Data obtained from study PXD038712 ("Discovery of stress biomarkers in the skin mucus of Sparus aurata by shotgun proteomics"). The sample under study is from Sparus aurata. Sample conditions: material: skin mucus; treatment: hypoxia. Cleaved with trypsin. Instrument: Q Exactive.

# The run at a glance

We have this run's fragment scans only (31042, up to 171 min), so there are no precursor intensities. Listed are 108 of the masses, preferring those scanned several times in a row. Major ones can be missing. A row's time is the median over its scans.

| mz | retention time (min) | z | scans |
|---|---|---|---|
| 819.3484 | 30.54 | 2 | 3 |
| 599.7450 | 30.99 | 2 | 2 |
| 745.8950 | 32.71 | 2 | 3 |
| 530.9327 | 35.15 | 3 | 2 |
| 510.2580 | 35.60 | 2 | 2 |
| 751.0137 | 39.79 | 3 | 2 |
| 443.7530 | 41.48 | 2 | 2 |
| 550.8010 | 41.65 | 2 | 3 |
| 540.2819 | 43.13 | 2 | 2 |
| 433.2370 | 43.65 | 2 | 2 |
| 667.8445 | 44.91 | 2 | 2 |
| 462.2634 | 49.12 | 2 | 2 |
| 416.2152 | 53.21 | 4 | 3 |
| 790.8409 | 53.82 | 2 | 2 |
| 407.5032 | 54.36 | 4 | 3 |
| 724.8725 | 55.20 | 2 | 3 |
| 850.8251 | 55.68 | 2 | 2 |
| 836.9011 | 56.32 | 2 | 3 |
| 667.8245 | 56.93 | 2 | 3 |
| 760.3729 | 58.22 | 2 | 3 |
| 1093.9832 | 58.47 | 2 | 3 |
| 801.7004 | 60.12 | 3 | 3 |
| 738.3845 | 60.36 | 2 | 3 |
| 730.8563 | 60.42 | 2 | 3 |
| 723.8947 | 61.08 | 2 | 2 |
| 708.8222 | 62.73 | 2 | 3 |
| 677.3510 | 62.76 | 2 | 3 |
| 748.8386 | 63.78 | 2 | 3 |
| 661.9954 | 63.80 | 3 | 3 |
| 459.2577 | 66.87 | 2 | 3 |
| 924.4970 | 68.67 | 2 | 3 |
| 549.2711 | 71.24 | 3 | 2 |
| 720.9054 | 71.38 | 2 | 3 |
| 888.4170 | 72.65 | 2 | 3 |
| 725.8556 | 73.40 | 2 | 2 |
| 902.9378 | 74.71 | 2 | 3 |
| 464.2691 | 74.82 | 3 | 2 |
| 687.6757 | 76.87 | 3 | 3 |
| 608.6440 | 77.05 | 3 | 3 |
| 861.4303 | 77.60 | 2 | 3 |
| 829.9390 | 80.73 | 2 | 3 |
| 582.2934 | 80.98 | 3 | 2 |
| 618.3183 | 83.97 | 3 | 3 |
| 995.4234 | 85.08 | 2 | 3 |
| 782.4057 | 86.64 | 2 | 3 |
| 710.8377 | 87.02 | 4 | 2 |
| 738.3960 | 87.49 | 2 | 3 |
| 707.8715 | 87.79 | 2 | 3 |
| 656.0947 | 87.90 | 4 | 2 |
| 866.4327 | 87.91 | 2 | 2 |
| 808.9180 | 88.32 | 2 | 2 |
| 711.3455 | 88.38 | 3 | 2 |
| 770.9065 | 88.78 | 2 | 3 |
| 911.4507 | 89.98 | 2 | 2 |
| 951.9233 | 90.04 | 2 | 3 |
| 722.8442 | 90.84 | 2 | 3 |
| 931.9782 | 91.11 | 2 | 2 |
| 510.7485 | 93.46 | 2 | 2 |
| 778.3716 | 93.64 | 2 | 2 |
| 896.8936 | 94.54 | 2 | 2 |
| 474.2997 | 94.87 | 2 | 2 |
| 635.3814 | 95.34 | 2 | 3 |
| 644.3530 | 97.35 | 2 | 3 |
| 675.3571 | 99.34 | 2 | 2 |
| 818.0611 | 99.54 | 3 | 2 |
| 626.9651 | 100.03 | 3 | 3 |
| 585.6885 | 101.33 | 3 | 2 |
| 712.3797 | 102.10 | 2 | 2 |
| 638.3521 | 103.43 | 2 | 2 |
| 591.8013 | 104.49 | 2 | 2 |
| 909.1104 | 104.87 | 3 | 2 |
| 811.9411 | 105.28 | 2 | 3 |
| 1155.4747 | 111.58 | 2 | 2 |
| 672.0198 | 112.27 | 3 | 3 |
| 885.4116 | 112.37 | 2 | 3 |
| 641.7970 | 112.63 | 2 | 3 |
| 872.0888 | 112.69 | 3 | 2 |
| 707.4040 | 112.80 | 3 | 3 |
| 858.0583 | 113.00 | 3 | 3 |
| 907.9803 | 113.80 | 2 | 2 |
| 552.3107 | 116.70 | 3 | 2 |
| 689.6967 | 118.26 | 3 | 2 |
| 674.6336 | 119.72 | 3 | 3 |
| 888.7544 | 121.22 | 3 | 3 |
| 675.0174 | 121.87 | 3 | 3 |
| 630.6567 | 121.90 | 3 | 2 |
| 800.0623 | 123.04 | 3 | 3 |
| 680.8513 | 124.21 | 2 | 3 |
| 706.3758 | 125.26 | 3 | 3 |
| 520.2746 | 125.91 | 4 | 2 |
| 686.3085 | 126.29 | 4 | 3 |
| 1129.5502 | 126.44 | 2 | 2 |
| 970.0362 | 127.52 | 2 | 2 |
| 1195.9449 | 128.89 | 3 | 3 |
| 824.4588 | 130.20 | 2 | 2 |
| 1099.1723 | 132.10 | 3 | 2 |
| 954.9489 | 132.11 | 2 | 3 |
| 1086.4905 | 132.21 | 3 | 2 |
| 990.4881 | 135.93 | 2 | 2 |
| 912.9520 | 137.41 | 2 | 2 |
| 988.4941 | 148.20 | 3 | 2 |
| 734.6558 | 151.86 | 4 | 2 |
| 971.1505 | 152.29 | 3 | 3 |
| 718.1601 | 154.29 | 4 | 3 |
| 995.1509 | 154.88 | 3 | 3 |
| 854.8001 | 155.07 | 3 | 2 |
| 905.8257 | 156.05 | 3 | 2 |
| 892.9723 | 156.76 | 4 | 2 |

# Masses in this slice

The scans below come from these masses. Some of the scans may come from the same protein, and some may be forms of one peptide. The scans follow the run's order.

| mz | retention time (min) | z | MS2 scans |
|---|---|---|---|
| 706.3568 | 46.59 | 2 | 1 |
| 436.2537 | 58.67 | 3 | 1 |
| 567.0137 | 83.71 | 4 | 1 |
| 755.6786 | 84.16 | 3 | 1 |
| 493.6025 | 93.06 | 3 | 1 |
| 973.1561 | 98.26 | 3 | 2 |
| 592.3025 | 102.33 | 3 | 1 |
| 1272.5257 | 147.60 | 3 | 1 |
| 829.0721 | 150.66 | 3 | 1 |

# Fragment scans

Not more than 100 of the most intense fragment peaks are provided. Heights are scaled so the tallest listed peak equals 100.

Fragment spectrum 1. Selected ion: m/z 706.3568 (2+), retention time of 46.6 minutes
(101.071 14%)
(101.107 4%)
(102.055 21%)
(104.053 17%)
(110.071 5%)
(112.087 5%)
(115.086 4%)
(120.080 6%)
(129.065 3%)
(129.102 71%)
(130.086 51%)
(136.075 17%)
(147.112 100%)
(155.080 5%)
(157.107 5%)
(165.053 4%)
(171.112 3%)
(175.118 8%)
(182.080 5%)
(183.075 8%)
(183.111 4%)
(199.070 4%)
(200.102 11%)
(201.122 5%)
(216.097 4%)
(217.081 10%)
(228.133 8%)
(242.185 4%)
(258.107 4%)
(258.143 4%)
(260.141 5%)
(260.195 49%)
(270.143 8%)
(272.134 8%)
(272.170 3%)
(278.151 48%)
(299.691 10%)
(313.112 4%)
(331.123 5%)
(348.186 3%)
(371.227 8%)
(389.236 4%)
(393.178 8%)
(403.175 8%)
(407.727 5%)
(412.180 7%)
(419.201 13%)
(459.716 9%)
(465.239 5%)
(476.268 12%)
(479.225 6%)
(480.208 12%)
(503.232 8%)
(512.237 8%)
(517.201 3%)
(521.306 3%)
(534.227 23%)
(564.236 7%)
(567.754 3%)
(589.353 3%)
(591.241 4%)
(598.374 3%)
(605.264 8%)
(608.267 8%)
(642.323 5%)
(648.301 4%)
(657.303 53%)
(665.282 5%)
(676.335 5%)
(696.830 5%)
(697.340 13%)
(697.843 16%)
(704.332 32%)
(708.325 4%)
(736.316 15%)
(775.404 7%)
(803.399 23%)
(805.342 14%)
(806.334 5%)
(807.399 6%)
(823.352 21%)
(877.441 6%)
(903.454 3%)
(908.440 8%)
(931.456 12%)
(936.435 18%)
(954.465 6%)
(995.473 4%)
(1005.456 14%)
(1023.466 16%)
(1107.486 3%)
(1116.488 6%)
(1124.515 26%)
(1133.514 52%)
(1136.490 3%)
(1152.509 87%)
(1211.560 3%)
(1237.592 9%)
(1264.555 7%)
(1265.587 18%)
Suggested sequence: RDYETASLSEIK (99%)
Source protein: Actinin, alpha 1 (ACTN1, A0A671YEA6)
Interpreted peaks:
147.112	y1
260.195	y2
389.236	y3
476.268	y4
589.353	y5
272.134	b2
564.236	b4
665.282	b5
736.316	b6
823.352	b7
412.180	b7 2+
936.435	b8
1023.466	b9
512.237	b9 2+
1152.509	b10
1265.587	b11
129.102	y1-H2O
130.086	y1-NH3
242.185	y2-H2O
371.227	y3-H2O
1237.592	y11-H2O
805.342	b7-H2O
806.334	b7-NH3
403.175	b7-H2O 2+
459.716	b8-H2O 2+
1005.456	b9-H2O
503.232	b9-H2O 2+
567.754	b10-H2O 2+
708.325	a6
908.440	a8
995.473	a9
1124.515	a10
697.340	precursor-H2O 2+
697.843	precursor-NH3 2+
183.111	internal-SL-H2O
199.070	internal-SE-H2O
201.122	internal-SL
217.081	internal-SE
101.107	immonium K
102.055	immonium E
112.087	immonium R-NH3
136.075	immonium Y
Further peaks fit a co-eluting peptide: RFDDAVVQSDMK [z=2] - y2 278.151, y3 393.178, b3 419.201, y4 480.208, b4 534.227, b5 605.264, y5 608.267, b6 704.332, b7 803.399, y8 877.441, b8 931.456, y10 1107.486, b10 1133.514, b11 1264.555

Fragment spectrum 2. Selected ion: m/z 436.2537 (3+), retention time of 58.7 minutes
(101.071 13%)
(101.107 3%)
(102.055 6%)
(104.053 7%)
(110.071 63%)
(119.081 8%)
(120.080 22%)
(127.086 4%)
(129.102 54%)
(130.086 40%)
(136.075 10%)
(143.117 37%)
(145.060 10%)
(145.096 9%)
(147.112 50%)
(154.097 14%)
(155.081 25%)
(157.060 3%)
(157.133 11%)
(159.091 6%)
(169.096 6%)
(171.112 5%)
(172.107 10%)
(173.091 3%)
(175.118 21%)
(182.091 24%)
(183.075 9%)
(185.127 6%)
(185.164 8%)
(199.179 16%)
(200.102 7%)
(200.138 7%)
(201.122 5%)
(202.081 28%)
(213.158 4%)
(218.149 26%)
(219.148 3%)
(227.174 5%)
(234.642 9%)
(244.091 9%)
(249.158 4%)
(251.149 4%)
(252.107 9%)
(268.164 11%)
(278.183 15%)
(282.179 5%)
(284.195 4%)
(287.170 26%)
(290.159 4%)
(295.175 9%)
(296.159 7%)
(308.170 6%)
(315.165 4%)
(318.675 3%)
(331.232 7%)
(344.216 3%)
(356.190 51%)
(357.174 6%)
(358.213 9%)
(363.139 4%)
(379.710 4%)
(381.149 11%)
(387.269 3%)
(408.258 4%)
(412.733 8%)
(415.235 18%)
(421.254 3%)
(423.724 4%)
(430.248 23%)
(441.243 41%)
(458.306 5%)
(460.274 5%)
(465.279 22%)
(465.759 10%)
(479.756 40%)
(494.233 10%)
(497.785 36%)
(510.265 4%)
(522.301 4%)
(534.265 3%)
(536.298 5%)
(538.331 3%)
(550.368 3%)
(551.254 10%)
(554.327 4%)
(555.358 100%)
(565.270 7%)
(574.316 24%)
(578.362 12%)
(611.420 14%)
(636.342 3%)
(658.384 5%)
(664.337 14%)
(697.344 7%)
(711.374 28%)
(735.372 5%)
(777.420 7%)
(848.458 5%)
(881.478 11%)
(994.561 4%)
Suggested sequence: QAILGIHNEIAK (99%)
Source protein: Actinin, alpha 1 (ACTN1, A0A671YEA6)
Interpreted peaks:
147.112	y1
218.149	y2
331.232	y3
460.274	y4
574.316	y5
711.374	y6
356.190	y6 2+
412.733	y7 2+
881.478	y8
441.243	y8 2+
994.561	y9
497.785	y9 2+
554.327	y10 2+
200.102	b2
129.102	y1-H2O
130.086	y1-NH3
200.138	y2-H2O
201.122	y2-NH3
182.091	b2-H2O
183.075	b2-NH3
295.175	b3-H2O
296.159	b3-NH3
408.258	b4-H2O
465.279	b5-H2O
578.362	b6-H2O
358.213	b7-H2O 2+
415.235	b8-H2O 2+
479.756	b9-H2O 2+
536.298	b10-H2O 2+
101.071	a1
172.107	a2
430.248	precursor-H2O 3+
143.117	internal-LG-CO
157.133	internal-AI-CO
171.112	internal-LG
185.127	internal-AI
199.179	internal-IL-CO
227.174	internal-IL
244.091	internal-NE
251.149	internal-IH
252.107	internal-HN
284.195	internal-ILG
308.170	internal-GIH
357.174	internal-NEI
363.139	internal-HNE-H2O
381.149	internal-HNE
421.254	internal-LGIH
494.233	internal-IHNE
101.107	immonium K
102.055	immonium E
110.071	immonium H

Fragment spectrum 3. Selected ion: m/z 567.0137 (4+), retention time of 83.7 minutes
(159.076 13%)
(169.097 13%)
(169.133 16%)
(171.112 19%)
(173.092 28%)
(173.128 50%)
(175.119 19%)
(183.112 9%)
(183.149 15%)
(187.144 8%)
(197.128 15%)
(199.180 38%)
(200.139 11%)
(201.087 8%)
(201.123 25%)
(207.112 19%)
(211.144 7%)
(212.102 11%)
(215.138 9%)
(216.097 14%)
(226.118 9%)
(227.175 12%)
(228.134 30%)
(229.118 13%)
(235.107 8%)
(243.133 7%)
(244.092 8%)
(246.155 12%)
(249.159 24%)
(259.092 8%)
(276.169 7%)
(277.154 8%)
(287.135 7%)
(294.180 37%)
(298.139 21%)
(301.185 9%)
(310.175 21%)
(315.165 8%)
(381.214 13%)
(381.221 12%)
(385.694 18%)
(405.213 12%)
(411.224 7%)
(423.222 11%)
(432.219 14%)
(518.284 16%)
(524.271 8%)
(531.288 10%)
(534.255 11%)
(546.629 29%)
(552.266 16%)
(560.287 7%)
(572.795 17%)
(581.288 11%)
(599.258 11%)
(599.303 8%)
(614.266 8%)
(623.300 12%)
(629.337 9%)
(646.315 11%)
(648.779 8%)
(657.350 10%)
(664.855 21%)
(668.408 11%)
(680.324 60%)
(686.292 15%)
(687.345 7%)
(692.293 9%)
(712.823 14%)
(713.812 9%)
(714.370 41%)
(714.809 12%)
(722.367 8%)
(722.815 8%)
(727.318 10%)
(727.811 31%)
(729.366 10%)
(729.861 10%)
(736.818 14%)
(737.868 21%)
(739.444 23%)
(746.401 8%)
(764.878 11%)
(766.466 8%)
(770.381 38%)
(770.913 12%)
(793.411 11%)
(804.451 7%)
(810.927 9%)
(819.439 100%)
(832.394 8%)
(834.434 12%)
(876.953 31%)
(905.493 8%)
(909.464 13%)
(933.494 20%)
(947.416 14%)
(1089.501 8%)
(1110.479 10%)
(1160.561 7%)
Suggested sequence: ASFNHFDRDHSGTLGAEEFK (90%)
Source protein: Actinin, alpha 1 (ACTN1, A0A671YEA6)
Interpreted peaks:
294.180	y2
423.222	y3
552.266	y4
623.300	y5
680.324	y6
793.411	y7
159.076	b2
614.266	b10 2+
686.292	b12 2+
736.818	b13 2+
276.169	y2-H2O
277.154	y2-NH3
405.213	y3-H2O
534.255	y4-H2O
648.779	b11-H2O 2+
727.811	b13-H2O 2+

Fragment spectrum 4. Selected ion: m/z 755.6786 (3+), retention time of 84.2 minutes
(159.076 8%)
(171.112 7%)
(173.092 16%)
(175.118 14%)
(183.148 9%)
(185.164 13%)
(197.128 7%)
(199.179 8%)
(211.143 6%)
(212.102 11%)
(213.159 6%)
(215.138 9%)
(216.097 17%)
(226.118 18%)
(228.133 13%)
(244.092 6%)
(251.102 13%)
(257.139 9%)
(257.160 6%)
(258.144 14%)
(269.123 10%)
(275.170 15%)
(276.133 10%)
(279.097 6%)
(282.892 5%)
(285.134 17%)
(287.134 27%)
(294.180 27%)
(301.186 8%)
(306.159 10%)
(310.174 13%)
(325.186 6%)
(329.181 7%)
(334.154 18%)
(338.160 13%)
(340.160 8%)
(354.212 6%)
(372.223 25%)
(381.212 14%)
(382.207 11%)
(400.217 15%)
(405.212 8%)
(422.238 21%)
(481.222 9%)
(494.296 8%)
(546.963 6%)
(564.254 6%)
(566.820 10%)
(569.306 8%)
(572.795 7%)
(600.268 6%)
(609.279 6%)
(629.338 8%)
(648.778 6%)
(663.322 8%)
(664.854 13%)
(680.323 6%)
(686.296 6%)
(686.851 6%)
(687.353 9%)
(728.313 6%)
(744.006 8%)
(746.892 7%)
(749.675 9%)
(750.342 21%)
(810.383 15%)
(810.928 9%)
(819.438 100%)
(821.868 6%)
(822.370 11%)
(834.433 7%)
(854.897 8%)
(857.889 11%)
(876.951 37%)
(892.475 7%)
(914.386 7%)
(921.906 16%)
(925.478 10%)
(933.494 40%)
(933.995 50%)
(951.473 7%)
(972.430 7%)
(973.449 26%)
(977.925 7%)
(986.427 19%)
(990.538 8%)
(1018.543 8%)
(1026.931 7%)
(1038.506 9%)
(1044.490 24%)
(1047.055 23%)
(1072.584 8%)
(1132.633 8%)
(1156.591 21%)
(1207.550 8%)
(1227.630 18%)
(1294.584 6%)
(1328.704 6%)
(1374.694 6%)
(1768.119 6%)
Same neutral mass as scan 3, at another charge and at about the same time. Shared peaks include scan 3's b2, b12 2+, y2 and y6.
Suggested sequence: ASFNHFDRDHSGTLGAEEFK (90%)
Source protein: Actinin, alpha 1 (ACTN1, A0A671YEA6)
Interpreted peaks:
294.180	y2
680.323	y6
951.473	y9
1038.506	y10
854.897	y15 2+
159.076	b2
686.296	b12 2+
821.868	b15 2+
921.906	b17 2+
986.427	b18 2+
405.212	y3-H2O
648.778	b11-H2O 2+
749.675	precursor-H2O 3+
822.370	b15 2+ iso1
Further peaks fit a co-eluting peptide: ATGGIIDPINSHRVPNEIAYK [z=3] - b2 173.092, b4 287.134, y2 310.174, y3 381.212, b5 400.217, y4 494.296, y7 834.433, y8 933.494

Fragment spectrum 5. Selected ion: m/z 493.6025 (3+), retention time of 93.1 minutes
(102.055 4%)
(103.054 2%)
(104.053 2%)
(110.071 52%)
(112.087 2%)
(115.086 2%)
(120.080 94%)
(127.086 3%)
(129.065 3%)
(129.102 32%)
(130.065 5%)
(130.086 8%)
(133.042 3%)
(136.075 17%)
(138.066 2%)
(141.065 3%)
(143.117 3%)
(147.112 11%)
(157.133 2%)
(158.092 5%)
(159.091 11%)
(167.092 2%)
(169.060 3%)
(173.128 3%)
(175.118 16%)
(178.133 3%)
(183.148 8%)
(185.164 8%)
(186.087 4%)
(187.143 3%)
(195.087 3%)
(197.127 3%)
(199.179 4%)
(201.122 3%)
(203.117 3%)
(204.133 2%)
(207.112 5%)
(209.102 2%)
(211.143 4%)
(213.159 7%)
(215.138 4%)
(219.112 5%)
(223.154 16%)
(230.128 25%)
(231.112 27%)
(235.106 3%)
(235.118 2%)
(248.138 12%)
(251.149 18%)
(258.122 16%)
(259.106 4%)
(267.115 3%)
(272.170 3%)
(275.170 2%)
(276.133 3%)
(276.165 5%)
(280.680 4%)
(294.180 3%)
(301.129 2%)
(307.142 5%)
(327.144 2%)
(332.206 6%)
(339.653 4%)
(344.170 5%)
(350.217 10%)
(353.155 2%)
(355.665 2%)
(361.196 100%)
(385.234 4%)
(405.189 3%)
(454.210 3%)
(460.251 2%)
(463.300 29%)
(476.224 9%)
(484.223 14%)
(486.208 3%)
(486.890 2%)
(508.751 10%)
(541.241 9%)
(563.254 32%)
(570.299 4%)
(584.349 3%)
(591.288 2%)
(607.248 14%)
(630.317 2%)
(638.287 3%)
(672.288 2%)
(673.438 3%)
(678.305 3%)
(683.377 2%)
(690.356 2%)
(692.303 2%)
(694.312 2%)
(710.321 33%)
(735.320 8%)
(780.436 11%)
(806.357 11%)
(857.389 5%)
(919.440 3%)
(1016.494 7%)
Suggested sequence: HLVLPLAGHSFC[Carbamidomethyl]K (99%)
Source protein: Haptoglobin (hp, A0A1Z1ED51)
Interpreted peaks:
147.112	y1
307.142	y2
454.210	y3
541.241	y4
678.305	y5
339.653	y5 2+
735.320	y6
806.357	y7
919.440	y8
1016.494	y9
508.751	y9 2+
251.149	b2
350.217	b3
463.300	b4
280.680	b5 2+
673.438	b6
129.102	y1-H2O
130.086	y1-NH3
332.206	b3-H2O
223.154	a2
353.155	internal-AGHS
110.071	immonium H
120.080	immonium F
133.042	immonium C(cam)

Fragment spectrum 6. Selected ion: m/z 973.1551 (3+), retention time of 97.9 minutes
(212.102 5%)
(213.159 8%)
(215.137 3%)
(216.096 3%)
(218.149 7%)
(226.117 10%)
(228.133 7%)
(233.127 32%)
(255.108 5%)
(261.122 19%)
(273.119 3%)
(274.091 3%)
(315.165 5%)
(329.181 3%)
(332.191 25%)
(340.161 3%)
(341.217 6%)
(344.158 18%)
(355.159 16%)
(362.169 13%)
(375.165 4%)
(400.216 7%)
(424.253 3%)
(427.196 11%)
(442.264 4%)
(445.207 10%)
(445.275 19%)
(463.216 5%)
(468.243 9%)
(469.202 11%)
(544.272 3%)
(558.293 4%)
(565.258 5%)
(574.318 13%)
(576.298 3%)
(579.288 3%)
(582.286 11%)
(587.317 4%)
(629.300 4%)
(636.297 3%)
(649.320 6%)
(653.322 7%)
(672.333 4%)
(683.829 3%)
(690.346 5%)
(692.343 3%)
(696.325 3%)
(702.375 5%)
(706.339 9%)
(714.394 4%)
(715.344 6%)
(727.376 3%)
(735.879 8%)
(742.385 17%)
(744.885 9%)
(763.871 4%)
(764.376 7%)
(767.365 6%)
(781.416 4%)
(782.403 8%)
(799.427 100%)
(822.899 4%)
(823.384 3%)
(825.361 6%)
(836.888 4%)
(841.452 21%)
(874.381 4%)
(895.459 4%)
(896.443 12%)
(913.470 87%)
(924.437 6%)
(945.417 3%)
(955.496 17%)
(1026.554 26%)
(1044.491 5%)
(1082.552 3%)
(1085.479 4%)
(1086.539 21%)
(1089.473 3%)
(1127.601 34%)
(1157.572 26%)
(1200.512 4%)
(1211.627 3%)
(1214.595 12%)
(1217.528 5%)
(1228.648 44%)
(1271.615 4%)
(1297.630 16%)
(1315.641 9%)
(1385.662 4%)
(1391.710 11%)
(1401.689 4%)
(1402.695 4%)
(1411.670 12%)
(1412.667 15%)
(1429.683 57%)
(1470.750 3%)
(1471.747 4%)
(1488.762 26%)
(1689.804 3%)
Suggested sequence: IVQTYHVNMAGTNPYTTINPQEINAK (99%)
Source protein: Actinin, alpha 1 (ACTN1, A0A671YEA6)
Interpreted peaks:
218.149	y2
332.191	y3
445.275	y4
574.318	y5
702.375	y6
799.427	y7
400.216	y7 2+
913.470	y8
1026.554	y9
1127.601	y10
1228.648	y11
1391.710	y12
1488.762	y13
744.885	y13 2+
213.159	b2
341.217	b3
442.264	b4
742.385	b6
841.452	b7
955.496	b8
1086.539	b9
1157.572	b10
579.288	b10 2+
1214.595	b11
1315.641	b12
1429.683	b13
715.344	b13 2+
763.871	b14 2+
1689.804	b15
315.165	y3-NH3
781.416	y7-H2O
782.403	y7-NH3
895.459	y8-H2O
896.443	y8-NH3
1211.627	y11-NH3
1470.750	y13-H2O
1471.747	y13-NH3
735.879	y13-H2O 2+
424.253	b4-H2O
587.317	b5-H2O
1297.630	b12-H2O
649.320	b12-H2O 2+
1411.670	b13-H2O
1412.667	b13-NH3
706.339	b13-H2O 2+
836.888	b15-NH3 2+
714.394	a6
1401.689	a13
212.102	internal-NP
215.137	internal-TI
216.096	internal-TN
226.117	internal-PQ
228.133	internal-VQ
233.127	internal-PY-CO
255.108	internal-GTN-H2O
261.122	internal-PY
273.119	internal-GTN
329.181	internal-VQT
340.161	internal-NPQ
344.158	internal-PYT-H2O
355.159	internal-PQE
362.169	internal-PYT
375.165	internal-NPY
463.216	internal-PYTT
468.243	internal-PQEI
469.202	internal-NPQE
576.298	internal-PYTTI
582.286	internal-PQEIN
653.322	internal-PQEINA
690.346	internal-PYTTIN
764.376	b14 2+ iso1
1402.695	a13 iso1

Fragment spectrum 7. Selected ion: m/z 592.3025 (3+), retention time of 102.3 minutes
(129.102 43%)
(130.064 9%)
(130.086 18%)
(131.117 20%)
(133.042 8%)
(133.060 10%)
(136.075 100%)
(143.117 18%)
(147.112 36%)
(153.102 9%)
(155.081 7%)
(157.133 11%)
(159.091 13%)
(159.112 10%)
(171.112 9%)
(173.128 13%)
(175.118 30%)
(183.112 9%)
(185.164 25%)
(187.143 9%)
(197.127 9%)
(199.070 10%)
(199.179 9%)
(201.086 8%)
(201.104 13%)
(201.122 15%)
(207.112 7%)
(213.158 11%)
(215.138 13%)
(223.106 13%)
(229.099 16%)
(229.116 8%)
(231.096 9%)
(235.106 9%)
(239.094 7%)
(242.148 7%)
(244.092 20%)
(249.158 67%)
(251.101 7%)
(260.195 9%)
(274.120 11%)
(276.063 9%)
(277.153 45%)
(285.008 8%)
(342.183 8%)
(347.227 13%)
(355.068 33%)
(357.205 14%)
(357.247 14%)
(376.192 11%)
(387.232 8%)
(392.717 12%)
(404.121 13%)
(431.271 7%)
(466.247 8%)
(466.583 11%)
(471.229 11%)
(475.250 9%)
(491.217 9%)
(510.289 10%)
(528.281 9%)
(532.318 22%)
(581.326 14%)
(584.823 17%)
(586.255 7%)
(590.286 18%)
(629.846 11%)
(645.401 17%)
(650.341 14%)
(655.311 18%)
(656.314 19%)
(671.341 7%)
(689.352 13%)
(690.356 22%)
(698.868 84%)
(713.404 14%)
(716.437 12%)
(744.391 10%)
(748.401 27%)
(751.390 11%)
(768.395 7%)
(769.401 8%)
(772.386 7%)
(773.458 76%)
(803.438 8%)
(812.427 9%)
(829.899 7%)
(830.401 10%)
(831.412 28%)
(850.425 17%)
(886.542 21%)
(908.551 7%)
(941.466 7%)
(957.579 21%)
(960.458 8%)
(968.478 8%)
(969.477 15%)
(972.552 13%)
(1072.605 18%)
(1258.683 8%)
Suggested sequence: IC[Carbamidomethyl]DQWDALGALTQKR (99%)
Source protein: Actinin, alpha 1 (ACTN1, A0A671YEA6)
Interpreted peaks:
175.118	y1
431.271	y3
532.318	y4
645.401	y5
716.437	y6
773.458	y7
387.232	y7 2+
886.542	y8
957.579	y9
1072.605	y10
1258.683	y11
629.846	y11 2+
751.390	y13 2+
274.120	b2
133.042	immonium C(cam)
159.091	immonium W

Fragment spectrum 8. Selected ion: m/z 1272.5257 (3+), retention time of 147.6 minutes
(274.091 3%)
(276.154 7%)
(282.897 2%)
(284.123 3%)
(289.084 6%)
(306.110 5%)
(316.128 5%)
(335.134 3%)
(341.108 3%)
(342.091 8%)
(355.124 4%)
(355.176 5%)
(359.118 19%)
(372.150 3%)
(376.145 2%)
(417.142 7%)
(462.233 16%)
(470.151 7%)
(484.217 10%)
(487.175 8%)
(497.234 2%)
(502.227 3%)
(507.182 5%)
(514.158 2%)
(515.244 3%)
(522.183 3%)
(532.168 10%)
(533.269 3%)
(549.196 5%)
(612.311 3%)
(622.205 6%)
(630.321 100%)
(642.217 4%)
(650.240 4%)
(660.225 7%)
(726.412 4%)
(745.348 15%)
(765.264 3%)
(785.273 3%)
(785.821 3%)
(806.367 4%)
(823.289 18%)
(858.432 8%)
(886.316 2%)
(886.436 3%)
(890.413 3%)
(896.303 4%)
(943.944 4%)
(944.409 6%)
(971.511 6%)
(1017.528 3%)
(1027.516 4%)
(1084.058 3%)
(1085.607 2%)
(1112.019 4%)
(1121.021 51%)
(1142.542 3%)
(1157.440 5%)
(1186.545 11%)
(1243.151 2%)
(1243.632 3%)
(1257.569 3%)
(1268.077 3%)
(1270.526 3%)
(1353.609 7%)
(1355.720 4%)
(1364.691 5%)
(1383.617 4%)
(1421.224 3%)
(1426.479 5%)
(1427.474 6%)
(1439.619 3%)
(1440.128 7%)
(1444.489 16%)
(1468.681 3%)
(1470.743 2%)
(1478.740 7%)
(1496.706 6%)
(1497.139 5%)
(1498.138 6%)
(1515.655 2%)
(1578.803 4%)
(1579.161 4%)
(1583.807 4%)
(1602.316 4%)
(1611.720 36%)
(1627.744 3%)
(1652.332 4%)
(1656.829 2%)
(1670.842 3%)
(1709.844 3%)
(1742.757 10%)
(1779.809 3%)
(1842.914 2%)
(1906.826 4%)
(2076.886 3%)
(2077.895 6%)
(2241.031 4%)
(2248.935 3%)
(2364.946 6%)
Suggested sequence: [Acetyl]-MDQDQYDGDGNYMPQEDDWDRDLLLDPAWEK (99%)
Source protein: Actinin, alpha 1 (ACTN1, A0A671YEA6)
Interpreted peaks:
276.154	y2
462.233	y3
533.269	y4
630.321	y5
745.348	y6
858.432	y7
971.511	y8
1355.720	y11
1470.743	y12
1656.829	y13
886.436	y14 2+
943.944	y15 2+
2241.031	y18
1121.021	y18 2+
1186.545	y19 2+
1268.077	y20 2+
1353.609	y22 2+
1439.619	y24 2+
1497.139	y25 2+
289.084	b2
417.142	b3
532.168	b4
660.225	b5
823.289	b6
1444.489	b12
612.311	y5-H2O
1112.019	y18-H2O 2+
514.158	b4-H2O
642.217	b5-H2O
1426.479	b12-H2O
1427.474	b12-NH3
284.123	internal-DPA
316.128	internal-WE
335.134	internal-GNY
355.176	internal-PAW
359.118	internal-DQD
372.150	internal-QDQ
484.217	internal-PAWE
487.175	internal-DQDQ
522.183	internal-DQYD
1440.128	y24 2+ iso1

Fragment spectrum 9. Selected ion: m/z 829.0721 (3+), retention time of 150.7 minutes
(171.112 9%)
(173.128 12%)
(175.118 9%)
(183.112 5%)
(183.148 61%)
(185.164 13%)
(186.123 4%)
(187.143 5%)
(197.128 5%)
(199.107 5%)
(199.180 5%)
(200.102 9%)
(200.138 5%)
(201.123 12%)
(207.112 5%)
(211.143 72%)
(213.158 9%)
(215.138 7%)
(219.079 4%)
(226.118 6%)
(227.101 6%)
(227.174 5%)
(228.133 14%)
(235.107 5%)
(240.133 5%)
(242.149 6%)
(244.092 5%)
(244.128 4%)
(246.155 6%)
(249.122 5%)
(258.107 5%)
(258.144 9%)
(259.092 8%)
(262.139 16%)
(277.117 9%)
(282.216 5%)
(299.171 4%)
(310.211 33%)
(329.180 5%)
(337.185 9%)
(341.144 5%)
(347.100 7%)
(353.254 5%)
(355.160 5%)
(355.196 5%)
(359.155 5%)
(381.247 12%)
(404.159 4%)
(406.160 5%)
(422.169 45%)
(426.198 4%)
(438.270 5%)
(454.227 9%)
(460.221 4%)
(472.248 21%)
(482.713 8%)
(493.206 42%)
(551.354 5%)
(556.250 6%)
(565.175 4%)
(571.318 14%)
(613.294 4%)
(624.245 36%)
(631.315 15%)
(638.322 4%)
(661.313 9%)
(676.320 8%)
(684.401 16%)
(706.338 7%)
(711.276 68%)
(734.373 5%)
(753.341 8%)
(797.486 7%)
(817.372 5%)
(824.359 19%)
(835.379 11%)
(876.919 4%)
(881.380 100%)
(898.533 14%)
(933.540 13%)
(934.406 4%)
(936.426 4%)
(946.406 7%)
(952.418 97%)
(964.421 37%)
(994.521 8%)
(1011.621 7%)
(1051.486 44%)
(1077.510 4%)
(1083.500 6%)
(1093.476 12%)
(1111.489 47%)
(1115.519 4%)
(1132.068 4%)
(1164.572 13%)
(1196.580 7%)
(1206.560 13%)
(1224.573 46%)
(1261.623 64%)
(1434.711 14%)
Suggested sequence: DDKLSFEEFLPLVAGLSMAC[Carbamidomethyl]DK (99%)
Source protein: Protein S100-A1-like (LOC115566668, A0A671W834)
Interpreted peaks:
262.139	y2
422.169	y3
493.206	y4
624.245	y5
711.276	y6
824.359	y7
881.380	y8
952.418	y9
1051.486	y10
1164.572	y11
1261.623	y12
631.315	y12 2+
359.155	b3
706.338	b6
835.379	b7
964.421	b8
482.713	b8 2+
1111.489	b9
556.250	b9 2+
1224.573	b10
661.313	b11 2+
1434.711	b12
244.128	y2-H2O
404.159	y3-H2O
934.406	y9-H2O
341.144	b3-H2O
454.227	b4-H2O
817.372	b7-H2O
946.406	b8-H2O
1093.476	b9-H2O
1206.560	b10-H2O
936.426	a8
1083.500	a9
1196.580	a10
171.112	internal-VA
173.128	internal-LS-CO
183.112	internal-LS-H2O
183.148	internal-LP-CO
185.164	internal-LV-CO
201.123	internal-LS
207.112	internal-SF-CO
211.143	internal-LP
213.158	internal-LV
219.079	internal-SM
228.133	internal-VAG
235.107	internal-SF
240.133	internal-GLS-H2O
242.149	internal-AGL
249.122	internal-FE-CO
258.144	internal-GLS
259.092	internal-EE
277.117	internal-FE
310.211	internal-PLV
329.180	internal-AGLS
347.100	internal-AC[Carbamidomethyl]D
381.247	internal-PLVA
406.160	internal-FEE
438.270	internal-PLVAG
551.354	internal-PLVAGL

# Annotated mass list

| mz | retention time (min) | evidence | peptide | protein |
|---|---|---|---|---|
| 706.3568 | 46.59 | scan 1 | RDYETASLSEIK | ACTN1 |
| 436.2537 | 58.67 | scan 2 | QAILGIHNEIAK | ACTN1 |
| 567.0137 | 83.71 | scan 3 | ASFNHFDRDHSGTLGAEEFK | ACTN1 |
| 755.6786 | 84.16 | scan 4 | ASFNHFDRDHSGTLGAEEFK | ACTN1 |
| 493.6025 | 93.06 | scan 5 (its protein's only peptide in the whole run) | HLVLPLAGHSFC[Carbamidomethyl]K | Haptoglobin (A0A1Z1ED51) (rests on one peptide) |
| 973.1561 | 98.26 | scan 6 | IVQTYHVNMAGTNPYTTINPQEINAK | ACTN1 |
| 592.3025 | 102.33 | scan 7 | IC[Carbamidomethyl]DQWDALGALTQKR | ACTN1 |
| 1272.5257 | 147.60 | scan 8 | [Acetyl]-MDQDQYDGDGNYMPQEDDWDRDLLLDPAWEK | ACTN1 |
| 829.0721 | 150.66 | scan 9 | DDKLSFEEFLPLVAGLSMAC[Carbamidomethyl]DK | Protein S100-A1-like (A0A671W834) |

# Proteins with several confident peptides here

- Scans 1, 2, 3, 4, 6, 7 and 8: 6 peptides of Actinin, alpha 1 (ACTN1, A0A671YEA6). These scans cover residues 1-31, 420-431, 479-493, 566-603 and 753-772 of its 914 residues.